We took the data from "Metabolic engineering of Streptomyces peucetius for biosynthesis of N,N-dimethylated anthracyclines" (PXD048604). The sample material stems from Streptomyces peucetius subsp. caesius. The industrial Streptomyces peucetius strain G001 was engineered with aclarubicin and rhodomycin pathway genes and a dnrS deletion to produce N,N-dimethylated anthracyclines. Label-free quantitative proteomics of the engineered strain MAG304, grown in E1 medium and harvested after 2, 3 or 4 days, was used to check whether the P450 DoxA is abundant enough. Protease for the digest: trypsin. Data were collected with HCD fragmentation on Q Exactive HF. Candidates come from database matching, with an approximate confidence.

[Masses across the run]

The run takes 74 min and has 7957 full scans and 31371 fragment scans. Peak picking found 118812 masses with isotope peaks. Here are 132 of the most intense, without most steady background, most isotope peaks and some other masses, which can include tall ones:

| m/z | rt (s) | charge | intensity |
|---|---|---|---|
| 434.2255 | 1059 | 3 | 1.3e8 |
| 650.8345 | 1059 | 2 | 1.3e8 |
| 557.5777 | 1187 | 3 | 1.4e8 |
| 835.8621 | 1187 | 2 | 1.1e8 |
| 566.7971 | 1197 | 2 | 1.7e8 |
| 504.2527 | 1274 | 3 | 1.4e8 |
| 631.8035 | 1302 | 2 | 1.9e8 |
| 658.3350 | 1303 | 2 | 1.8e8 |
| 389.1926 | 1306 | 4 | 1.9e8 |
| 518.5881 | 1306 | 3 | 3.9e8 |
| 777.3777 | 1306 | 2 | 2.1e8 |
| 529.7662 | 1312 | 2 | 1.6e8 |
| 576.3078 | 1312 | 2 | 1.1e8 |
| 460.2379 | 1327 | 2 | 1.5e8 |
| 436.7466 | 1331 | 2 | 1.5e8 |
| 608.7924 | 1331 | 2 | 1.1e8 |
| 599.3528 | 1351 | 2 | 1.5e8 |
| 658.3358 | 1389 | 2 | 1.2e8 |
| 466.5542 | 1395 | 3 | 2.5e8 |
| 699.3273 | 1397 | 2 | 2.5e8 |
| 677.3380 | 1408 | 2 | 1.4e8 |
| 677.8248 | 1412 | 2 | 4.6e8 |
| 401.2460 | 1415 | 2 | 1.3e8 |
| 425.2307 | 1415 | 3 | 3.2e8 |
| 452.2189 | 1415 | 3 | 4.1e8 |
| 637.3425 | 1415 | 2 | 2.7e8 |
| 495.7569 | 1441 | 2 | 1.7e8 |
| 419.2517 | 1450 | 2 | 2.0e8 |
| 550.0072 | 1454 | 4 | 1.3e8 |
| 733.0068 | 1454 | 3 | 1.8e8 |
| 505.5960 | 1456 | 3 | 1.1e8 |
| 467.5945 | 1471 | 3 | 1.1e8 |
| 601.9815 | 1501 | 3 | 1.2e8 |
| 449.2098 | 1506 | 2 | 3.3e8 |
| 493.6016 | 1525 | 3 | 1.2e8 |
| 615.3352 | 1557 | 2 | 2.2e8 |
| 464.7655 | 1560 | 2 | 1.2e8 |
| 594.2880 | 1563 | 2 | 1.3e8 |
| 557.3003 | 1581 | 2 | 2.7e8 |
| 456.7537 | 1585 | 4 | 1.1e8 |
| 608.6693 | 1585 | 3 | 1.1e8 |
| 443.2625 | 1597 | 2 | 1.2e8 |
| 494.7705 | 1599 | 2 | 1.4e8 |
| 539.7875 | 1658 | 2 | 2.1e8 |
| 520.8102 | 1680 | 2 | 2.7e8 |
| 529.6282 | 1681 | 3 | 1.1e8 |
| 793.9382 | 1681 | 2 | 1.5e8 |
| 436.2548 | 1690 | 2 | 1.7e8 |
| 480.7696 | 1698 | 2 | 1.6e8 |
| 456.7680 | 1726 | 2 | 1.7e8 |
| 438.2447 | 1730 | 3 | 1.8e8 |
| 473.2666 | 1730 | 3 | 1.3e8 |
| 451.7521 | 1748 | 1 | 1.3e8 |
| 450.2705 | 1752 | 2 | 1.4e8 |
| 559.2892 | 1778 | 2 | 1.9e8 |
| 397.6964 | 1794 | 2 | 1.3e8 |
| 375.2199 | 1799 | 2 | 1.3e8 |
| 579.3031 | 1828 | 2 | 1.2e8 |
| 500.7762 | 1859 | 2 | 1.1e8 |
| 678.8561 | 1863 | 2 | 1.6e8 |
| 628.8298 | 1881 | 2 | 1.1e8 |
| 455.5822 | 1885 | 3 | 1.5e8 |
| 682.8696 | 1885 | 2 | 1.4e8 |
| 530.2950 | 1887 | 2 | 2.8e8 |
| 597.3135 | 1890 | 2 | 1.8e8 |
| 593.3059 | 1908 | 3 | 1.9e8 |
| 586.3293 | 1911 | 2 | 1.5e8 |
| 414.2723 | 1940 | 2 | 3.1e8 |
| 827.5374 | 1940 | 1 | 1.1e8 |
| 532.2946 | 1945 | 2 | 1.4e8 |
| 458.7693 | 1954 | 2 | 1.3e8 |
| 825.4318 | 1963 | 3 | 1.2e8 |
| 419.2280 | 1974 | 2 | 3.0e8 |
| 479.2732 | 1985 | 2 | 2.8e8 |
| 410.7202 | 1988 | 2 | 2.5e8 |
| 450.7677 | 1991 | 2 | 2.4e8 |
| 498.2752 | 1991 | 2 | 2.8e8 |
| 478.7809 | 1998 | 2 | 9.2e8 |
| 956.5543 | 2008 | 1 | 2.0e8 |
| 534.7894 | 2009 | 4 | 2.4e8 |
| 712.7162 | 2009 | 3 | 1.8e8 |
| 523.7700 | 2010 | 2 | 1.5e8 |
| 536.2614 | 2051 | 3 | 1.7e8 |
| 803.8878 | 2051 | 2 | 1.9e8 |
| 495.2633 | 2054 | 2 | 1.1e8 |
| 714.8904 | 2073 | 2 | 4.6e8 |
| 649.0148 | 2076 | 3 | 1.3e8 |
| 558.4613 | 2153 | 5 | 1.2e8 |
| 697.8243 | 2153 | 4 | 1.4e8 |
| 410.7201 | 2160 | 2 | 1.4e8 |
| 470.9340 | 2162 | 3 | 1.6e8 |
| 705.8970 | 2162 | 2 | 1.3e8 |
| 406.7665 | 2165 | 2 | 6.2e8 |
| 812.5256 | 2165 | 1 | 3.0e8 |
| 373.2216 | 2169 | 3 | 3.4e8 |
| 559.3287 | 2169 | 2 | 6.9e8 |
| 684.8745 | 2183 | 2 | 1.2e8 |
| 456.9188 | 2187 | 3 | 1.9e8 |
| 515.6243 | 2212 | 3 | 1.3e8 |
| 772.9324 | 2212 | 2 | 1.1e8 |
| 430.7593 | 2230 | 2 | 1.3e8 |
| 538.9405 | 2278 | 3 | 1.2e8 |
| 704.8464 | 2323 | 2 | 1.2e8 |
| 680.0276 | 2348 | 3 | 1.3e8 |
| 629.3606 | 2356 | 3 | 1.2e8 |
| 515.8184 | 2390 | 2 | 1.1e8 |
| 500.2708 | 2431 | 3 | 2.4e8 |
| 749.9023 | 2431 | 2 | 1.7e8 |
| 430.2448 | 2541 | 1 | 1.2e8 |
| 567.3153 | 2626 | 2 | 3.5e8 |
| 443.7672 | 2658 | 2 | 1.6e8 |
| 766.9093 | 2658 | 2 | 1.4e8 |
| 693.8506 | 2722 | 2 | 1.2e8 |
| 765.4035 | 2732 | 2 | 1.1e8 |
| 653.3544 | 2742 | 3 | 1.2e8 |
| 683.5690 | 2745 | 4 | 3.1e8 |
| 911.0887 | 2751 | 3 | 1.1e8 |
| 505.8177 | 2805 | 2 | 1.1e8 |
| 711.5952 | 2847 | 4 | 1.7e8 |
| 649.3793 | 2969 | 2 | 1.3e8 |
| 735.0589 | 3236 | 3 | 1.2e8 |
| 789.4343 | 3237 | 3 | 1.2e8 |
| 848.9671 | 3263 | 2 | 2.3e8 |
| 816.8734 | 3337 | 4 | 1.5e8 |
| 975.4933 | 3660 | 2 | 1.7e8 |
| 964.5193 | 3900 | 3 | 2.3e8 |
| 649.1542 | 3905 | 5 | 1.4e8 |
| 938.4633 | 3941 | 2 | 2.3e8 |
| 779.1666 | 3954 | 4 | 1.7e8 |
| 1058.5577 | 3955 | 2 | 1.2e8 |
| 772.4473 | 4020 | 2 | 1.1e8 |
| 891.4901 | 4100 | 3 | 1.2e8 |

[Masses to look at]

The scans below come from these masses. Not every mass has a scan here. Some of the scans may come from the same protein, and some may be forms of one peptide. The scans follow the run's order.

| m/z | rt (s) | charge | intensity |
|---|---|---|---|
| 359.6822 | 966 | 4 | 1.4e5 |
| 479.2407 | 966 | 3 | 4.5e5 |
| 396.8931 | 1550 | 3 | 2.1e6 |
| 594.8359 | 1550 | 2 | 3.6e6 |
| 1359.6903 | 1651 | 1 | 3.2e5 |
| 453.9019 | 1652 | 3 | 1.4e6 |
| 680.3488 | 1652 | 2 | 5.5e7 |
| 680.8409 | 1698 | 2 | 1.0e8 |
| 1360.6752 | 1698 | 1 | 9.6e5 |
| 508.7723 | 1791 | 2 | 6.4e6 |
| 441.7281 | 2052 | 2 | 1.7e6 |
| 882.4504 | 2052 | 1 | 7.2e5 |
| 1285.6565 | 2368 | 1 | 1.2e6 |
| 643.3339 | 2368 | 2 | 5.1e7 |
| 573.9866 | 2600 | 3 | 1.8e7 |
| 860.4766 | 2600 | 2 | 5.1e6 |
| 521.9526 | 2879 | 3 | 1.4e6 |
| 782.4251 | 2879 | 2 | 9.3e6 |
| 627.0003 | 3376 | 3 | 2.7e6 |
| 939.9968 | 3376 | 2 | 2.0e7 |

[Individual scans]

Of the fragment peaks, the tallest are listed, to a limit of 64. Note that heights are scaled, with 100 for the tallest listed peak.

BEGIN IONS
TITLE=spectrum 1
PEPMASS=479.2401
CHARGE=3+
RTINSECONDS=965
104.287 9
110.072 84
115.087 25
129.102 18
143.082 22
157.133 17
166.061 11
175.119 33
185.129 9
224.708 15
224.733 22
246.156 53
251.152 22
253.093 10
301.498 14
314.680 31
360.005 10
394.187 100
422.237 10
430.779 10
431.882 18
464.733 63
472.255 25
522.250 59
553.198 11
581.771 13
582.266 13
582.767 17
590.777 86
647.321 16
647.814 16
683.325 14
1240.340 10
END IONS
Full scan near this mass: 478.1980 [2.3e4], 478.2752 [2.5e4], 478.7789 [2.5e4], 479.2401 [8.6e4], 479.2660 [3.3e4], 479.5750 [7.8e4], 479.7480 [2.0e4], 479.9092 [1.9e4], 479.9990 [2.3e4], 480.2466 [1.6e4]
Possible sequences: {"AALHDGQDRPEAR": "99%"}
Ion assignments:
mz,ion
110.072,immonium H
115.087,a2
143.082,b2
157.133,internal AL-CO
175.119,y1
185.129,internal AL
246.156,y2
251.152,internal LH
253.093,internal HD
314.680,y5^2+
394.187,y10^3+
431.882,y11^3+
464.733,y8^2+
472.255,y4
522.250,y9^2+
581.771,y10-H2O^2+
582.266,y10-NH3^2+
582.767,y10-NH3^2+ M+1
590.777,y10^2+
647.321,y11^2+

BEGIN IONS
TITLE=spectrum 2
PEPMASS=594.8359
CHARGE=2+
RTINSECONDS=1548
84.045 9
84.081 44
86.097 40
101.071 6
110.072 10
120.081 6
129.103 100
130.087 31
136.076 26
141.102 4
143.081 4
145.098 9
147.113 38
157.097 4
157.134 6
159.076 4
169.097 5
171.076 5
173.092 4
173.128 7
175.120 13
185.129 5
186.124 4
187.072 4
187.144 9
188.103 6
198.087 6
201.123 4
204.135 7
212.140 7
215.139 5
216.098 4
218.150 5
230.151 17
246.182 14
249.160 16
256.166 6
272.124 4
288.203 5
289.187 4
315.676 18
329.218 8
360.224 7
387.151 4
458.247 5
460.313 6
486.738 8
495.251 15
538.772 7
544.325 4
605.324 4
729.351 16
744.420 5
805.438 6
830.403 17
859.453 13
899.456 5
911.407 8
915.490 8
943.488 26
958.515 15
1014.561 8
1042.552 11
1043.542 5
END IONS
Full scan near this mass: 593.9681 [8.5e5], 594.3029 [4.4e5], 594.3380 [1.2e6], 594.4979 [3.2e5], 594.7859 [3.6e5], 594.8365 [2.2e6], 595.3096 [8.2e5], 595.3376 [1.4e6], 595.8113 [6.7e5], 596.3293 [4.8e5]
Possible sequences: {"TAGERVDTLVK": "99%"}
Ion assignments:
mz,ion
84.045,immonium E-H2O
84.081,immonium K-NH3
86.097,immonium L/I
129.103,y1-H2O
130.087,y1-NH3
145.098,a2
147.113,y1
173.092,b2
246.182,y2
460.313,y4
729.351,b7
830.403,b8
915.490,a9
943.488,b9
1014.561,a10
1042.552,b10

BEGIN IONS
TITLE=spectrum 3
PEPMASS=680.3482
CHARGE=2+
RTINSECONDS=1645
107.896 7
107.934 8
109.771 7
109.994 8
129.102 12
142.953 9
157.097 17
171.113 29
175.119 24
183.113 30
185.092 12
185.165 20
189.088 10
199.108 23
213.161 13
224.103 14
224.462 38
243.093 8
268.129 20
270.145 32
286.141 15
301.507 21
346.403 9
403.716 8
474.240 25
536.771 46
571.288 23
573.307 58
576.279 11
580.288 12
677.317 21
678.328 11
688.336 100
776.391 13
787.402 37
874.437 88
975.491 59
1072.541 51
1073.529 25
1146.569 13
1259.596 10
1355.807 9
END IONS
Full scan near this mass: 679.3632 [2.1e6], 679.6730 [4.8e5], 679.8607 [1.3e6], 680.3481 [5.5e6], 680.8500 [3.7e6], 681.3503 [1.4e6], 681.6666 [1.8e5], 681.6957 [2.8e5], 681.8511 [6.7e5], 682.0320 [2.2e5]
Possible sequences: {"LSSPTSVDVNGQR": "99%"}
Ion assignments:
mz,ion
157.097,internal SP-CO
171.113,internal PT-CO
175.119,y1
183.113,b2-H2O
185.092,internal SP
189.088,internal TS
199.108,internal PT
268.129,internal SPT-H2O
270.145,b3-H2O
286.141,internal SPT
474.240,y4
536.771,y10^2+
571.288,y11-H2O^2+
573.307,y5
580.288,y11^2+
688.336,y6
787.402,y7
874.437,y8
975.491,y9
1072.541,y10

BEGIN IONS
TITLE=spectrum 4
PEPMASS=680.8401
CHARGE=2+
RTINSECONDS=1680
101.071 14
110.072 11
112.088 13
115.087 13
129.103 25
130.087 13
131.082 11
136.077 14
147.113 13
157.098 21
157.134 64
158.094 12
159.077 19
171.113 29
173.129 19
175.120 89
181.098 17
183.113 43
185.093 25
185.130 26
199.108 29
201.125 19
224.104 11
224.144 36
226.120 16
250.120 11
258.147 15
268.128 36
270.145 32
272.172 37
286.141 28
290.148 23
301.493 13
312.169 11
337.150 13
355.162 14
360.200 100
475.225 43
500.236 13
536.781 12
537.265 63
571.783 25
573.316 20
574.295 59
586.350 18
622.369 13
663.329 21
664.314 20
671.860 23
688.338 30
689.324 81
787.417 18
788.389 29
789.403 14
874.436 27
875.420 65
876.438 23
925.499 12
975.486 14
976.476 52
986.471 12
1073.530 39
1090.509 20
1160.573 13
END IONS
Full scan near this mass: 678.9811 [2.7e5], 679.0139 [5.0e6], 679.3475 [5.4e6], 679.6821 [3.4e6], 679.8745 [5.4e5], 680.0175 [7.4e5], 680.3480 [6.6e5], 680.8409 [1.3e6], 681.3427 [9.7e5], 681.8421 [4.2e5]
Relative to scan 3, the neutral mass is about 0.98 Da heavier. Shared peaks include scan 3's y1. Shifted by that mass: that scan's y4 to 475.225, y5 to 574.295, y6 to 689.324, y7 to 788.389, y8 to 875.420.
Possible sequences: {"LSSPTSVDVN[Deamidated]GQR": "99%"}
Ion assignments:
mz,ion
101.071,immonium Q
112.088,immonium R-NH3
157.098,internal SP-CO
158.094,y1-NH3
171.113,internal PT-CO
173.129,a2
175.120,y1
181.098,internal PT-H2O
183.113,b2-H2O
185.093,internal SP
199.108,internal PT
201.125,b2
268.128,internal SPT-H2O
270.145,b3-H2O
286.141,internal SPT
360.200,y3
475.225,y4
500.236,internal PTSVD
537.265,y10^2+
571.783,y11-H2O^2+
574.295,y5
689.324,y6
788.389,y7
875.420,y8
976.476,y9
1073.530,y10
1160.573,y11

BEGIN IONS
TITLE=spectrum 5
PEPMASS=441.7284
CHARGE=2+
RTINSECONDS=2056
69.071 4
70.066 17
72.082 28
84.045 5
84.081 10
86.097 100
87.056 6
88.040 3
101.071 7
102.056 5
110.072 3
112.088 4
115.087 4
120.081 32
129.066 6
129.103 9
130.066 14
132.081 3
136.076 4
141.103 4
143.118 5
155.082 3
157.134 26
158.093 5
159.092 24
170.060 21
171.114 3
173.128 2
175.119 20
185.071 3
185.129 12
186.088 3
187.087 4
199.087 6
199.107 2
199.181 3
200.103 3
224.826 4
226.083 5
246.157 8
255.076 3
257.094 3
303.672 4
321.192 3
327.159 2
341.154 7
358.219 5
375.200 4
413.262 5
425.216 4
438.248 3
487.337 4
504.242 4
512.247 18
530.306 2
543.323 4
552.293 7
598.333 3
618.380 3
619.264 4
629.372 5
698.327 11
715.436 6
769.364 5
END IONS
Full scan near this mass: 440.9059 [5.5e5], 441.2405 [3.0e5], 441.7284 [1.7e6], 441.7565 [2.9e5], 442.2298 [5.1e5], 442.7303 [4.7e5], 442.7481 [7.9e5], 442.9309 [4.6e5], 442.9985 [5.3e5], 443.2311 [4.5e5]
Possible sequences: {"IAWSSYR": "98%"}
Ion assignments:
mz,ion
86.097,immonium L/I
112.088,immonium R-NH3
136.076,immonium Y
157.134,a2
158.093,y1-NH3
159.092,immonium W
175.119,y1
185.129,b2
341.154,y5-NH3^2+
425.216,y3
512.247,y4
698.327,y5
769.364,y6

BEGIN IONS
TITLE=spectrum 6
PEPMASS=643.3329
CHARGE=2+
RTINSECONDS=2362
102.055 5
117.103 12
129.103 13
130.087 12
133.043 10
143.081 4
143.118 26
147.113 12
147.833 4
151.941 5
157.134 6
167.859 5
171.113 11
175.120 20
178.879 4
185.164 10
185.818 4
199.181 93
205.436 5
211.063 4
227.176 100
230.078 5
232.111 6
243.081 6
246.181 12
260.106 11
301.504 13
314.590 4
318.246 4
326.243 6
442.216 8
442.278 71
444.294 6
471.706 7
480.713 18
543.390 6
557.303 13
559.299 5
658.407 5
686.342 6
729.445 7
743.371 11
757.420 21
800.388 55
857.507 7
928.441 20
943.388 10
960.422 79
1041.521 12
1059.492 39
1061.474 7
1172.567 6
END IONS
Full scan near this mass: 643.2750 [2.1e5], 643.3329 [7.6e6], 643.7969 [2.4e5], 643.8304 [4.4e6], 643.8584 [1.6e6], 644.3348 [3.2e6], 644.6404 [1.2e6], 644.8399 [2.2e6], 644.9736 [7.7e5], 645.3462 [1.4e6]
Possible sequences: {"LLVC[Carbamidomethyl]GGEDGPLR": "99%"}
Source protein: Helix-turn-helix domain-containing protein (OGH68_12710, A0ABY6I5Z3)
Ion assignments:
mz,ion
102.055,immonium E
133.043,immonium C(cam)
175.120,y1
199.181,a2
227.176,b2
232.111,internal VC[Carbamidomethyl]-CO
260.106,internal VC[Carbamidomethyl]
326.243,b3
442.278,y4
471.706,y9-H2O^2+
480.713,y9^2+
557.303,y5
686.342,y6
743.371,y7
800.388,y8
943.388,y9-NH3
960.422,y9
1059.492,y10
1172.567,y11

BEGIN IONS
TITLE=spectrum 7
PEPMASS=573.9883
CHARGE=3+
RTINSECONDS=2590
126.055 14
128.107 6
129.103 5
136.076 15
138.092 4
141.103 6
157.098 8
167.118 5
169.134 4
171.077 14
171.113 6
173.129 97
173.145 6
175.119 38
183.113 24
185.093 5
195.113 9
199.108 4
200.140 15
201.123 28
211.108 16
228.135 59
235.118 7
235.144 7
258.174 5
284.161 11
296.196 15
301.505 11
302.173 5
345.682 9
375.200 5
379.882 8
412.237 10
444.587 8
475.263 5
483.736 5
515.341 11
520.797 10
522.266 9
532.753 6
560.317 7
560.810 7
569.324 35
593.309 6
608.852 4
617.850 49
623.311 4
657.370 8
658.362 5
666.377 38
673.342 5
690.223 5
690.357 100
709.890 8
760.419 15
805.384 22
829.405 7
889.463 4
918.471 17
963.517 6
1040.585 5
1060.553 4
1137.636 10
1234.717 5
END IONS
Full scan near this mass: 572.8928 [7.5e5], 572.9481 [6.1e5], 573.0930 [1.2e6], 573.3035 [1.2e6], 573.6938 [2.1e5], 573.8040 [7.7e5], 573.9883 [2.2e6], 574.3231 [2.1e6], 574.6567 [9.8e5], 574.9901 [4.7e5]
Possible sequences: {"SITSPPPPEALDALRR": "99%"}
Source protein: Helix-turn-helix domain-containing protein (OGH68_12710, A0ABY6I5Z3)
Ion assignments:
mz,ion
157.098,internal SP-CO
167.118,internal PP-CO
173.129,a2
175.119,y1
183.113,b2-H2O
185.093,internal SP
195.113,internal PP
201.123,b2
258.174,y4^2+
284.161,b3-H2O
302.173,b3
515.341,y4
520.797,y9^2+
560.317,y10-H2O^2+
560.810,y10-NH3^2+
569.324,y10^2+
617.850,y11^2+
657.370,y12-H2O^2+
666.377,y12^2+
709.890,y13^2+
760.419,y14^2+
1040.585,y9
1137.636,y10
Probable co-eluting peptide: LNIDPAFAER, 2+, precursor 573.30. Ions: b2 228.135, y3 375.200, y4 522.266, y6 690.357, y7 805.384, y8 918.471

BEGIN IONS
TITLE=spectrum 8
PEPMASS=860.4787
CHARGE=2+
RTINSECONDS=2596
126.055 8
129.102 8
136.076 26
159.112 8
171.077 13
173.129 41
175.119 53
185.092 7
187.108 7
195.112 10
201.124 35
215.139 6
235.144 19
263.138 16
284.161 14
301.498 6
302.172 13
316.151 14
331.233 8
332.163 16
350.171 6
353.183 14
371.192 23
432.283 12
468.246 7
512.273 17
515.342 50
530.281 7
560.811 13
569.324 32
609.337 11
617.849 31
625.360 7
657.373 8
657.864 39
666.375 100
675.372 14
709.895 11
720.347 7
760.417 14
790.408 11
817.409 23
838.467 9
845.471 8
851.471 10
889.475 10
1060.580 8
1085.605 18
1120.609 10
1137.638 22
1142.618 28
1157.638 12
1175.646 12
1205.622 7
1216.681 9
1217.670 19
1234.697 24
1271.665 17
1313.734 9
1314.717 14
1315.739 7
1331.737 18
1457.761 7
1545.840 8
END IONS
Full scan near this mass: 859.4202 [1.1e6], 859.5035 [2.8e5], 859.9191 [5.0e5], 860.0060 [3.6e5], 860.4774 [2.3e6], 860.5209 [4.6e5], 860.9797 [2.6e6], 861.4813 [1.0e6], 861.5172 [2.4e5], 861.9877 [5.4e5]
The same neutral mass as scan 7, at another charge and at about the same time. Shared peaks include scan 7's y1, y4, y10, y10^2+, y11^2+, y12^2+, y13^2+ and y14^2+.
Possible sequences: {"SITSPPPPEALDALRR": "90%"}
Source protein: Helix-turn-helix domain-containing protein (OGH68_12710, A0ABY6I5Z3)
Ion assignments:
mz,ion
173.129,a2
175.119,y1
185.092,internal SP
195.112,internal PP
201.124,b2
215.139,internal IT
284.161,b3-H2O
302.172,b3
371.192,b4-H2O
468.246,b5-H2O
515.342,y4
560.811,y10-NH3^2+
569.324,y10^2+
609.337,y11-NH3^2+
617.849,y11^2+
657.373,y12-H2O^2+
657.864,y12-NH3^2+
666.375,y12^2+
709.895,y13^2+
760.417,y14^2+
851.471,p-H2O^2+
1120.609,y10-NH3
1137.638,y10
1216.681,y11-H2O
1217.670,y11-NH3
1234.697,y11
1313.734,y12-H2O
1314.717,y12-NH3
1331.737,y12
1545.840,b15

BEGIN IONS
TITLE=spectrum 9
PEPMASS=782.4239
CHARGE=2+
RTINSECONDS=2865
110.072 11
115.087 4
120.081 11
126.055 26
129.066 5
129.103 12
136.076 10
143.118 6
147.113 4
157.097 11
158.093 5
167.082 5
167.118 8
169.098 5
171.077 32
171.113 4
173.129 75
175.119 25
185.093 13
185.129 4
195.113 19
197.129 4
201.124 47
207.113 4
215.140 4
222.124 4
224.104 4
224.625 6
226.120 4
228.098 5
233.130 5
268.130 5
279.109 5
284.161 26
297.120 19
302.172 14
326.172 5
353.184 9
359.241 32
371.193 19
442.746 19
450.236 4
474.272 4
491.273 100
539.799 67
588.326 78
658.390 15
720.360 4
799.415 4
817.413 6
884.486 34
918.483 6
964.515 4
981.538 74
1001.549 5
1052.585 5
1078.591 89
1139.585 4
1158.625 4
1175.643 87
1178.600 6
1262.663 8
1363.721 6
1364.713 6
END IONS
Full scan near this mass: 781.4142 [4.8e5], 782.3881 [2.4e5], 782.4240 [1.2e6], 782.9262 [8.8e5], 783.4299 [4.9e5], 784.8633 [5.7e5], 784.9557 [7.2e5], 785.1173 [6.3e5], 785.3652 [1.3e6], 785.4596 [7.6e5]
Compared with scan 8, this peptide measures about 156.11 Da lighter. Recurring here: scan 8's b2, b3 and y1. Shifted by that mass, divided by the ion's charge: scan 8's y4 to 359.241 (y3 here), y10 to 981.538 (y9 here), y10^2+ to 491.273 (y9^2+ here), y11 to 1078.591 (y10 here), y11^2+ to 539.799 (y10^2+ here).
Possible sequences: {"SITSPPPPEALDALR": "99%"}
Source protein: Helix-turn-helix domain-containing protein (OGH68_12710, A0ABY6I5Z3)
Ion assignments:
mz,ion
157.097,internal SP-CO
158.093,y1-NH3
167.082,internal SP-H2O
167.118,internal PP-CO
173.129,a2
175.119,y1
185.093,internal SP
185.129,internal AL
195.113,internal PP
197.129,internal IT-H2O
201.124,b2
215.140,internal IT
284.161,b3-H2O
302.172,b3
359.241,y3
371.193,b4-H2O
442.746,y8^2+
474.272,y4
491.273,y9^2+
539.799,y10^2+
588.326,y11^2+
658.390,y6
884.486,y8
964.515,y9-NH3
981.538,y9
1078.591,y10
1158.625,y11-NH3
1175.643,y11
1363.721,y13
1364.713,y13 M+1

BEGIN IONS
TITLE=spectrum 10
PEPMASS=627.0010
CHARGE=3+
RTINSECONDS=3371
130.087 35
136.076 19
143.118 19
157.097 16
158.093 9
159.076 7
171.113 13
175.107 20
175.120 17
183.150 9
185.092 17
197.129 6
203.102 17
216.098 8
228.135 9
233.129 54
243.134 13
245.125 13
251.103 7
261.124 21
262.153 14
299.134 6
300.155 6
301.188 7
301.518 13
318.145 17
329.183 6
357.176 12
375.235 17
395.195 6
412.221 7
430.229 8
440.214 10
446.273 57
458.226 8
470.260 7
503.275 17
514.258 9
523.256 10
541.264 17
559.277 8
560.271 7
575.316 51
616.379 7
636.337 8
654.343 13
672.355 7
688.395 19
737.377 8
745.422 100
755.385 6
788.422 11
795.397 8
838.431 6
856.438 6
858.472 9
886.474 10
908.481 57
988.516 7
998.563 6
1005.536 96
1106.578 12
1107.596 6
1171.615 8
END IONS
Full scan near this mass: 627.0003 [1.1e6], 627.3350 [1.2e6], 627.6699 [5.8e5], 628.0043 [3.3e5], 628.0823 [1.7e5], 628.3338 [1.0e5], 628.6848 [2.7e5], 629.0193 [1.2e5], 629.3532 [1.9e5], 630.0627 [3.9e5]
Possible sequences: {"TTGGLELTTPYGLEAISR": "99%"}
Source protein: Helix-turn-helix domain-containing protein (OGH68_12710, A0ABY6I5Z3)
Ion assignments:
mz,ion
136.076,immonium Y
143.118,internal GL-CO
158.093,y1-NH3
159.076,internal TG
171.113,internal GL
175.107,a2
175.120,y1
185.092,b2-H2O
203.102,b2
216.098,internal TGG
228.135,internal GGL
233.129,internal PY-CO
243.134,internal LE
245.125,y2-NH3
261.124,internal PY
262.153,y2
299.134,b4-H2O
300.155,internal GLE
318.145,internal PYG
329.183,internal TGGL
357.176,internal GGLE
375.235,y3
412.221,b5-H2O
430.229,b5
446.273,y4
503.275,y9^2+
541.264,b6-H2O
559.277,b6
560.271,internal PYGLE
575.316,y5
654.343,b7-H2O
672.355,b7
688.395,y6
745.422,y7
755.385,b8-H2O
856.438,b9-H2O
908.481,y8
988.516,y9-NH3
1005.536,y9
1106.578,y10

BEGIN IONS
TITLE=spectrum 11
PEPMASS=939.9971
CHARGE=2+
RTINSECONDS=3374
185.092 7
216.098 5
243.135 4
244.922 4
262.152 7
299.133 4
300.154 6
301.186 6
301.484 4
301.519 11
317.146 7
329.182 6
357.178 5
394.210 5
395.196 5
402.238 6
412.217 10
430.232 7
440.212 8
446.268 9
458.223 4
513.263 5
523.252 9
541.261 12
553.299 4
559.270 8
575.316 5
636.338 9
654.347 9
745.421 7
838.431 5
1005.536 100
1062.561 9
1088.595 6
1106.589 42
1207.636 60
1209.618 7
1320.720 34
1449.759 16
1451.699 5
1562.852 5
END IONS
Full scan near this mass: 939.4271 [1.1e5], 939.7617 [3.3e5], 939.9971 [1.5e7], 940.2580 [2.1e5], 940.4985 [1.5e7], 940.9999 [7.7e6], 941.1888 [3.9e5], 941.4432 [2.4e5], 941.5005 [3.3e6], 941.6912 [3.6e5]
Same neutral mass as scan 10, in a different charge state and at about the same time. The peaks in common include scan 10's b5, b6, y2, y4, y5, y7, y9 and y10.
Possible sequences: {"TTGGLELTTPYGLEAISR": "99%"}
Source protein: Helix-turn-helix domain-containing protein (OGH68_12710, A0ABY6I5Z3)
Ion assignments:
mz,ion
185.092,b2-H2O
216.098,internal TGG
243.135,internal LE
262.152,y2
299.133,b4-H2O
300.154,internal GLE
317.146,b4
329.182,internal TGGL
357.178,internal GGLE
402.238,a5
412.217,b5-H2O
430.232,b5
446.268,y4
541.261,b6-H2O
559.270,b6
575.316,y5
654.347,b7-H2O
745.421,y7
1005.536,y9
1106.589,y10
1207.636,y11
1320.720,y12
1449.759,y13
1562.852,y14

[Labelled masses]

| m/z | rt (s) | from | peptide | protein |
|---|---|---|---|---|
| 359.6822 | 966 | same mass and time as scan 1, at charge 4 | AALHDGQDRPEAR | - |
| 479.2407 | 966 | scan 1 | AALHDGQDRPEAR | - |
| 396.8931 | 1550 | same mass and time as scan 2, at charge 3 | TAGERVDTLVK | - |
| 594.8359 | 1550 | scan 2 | TAGERVDTLVK | - |
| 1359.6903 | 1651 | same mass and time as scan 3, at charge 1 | LSSPTSVDVNGQR | - |
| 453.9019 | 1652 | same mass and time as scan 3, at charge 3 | LSSPTSVDVNGQR | - |
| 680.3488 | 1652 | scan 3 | LSSPTSVDVNGQR | - |
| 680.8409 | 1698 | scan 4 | LSSPTSVDVN[Deamidated]GQR | - |
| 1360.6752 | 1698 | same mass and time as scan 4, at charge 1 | LSSPTSVDVN[Deamidated]GQR | - |
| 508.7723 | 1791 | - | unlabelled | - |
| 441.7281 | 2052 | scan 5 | IAWSSYR | - |
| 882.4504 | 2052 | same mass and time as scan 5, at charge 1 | IAWSSYR | - |
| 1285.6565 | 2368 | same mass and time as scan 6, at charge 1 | LLVC[Carbamidomethyl]GGEDGPLR | Helix-turn-helix domain-containing protein (A0ABY6I5Z3) |
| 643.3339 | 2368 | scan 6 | LLVC[Carbamidomethyl]GGEDGPLR | Helix-turn-helix domain-containing protein (A0ABY6I5Z3) |
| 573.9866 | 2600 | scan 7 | SITSPPPPEALDALRR | Helix-turn-helix domain-containing protein (A0ABY6I5Z3) |
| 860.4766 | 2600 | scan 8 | SITSPPPPEALDALRR | Helix-turn-helix domain-containing protein (A0ABY6I5Z3) |
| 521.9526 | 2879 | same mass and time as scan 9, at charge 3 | SITSPPPPEALDALR | Helix-turn-helix domain-containing protein (A0ABY6I5Z3) |
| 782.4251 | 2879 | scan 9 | SITSPPPPEALDALR | Helix-turn-helix domain-containing protein (A0ABY6I5Z3) |
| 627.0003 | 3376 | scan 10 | TTGGLELTTPYGLEAISR | Helix-turn-helix domain-containing protein (A0ABY6I5Z3) |
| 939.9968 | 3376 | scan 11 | TTGGLELTTPYGLEAISR | Helix-turn-helix domain-containing protein (A0ABY6I5Z3) |

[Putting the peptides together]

- Scans 6, 7, 8, 9, 10 and 11: 4 peptides of Helix-turn-helix domain-containing protein (OGH68_12710, A0ABY6I5Z3). These scans cover residues 57-86 and 97-112 of its 400 residues.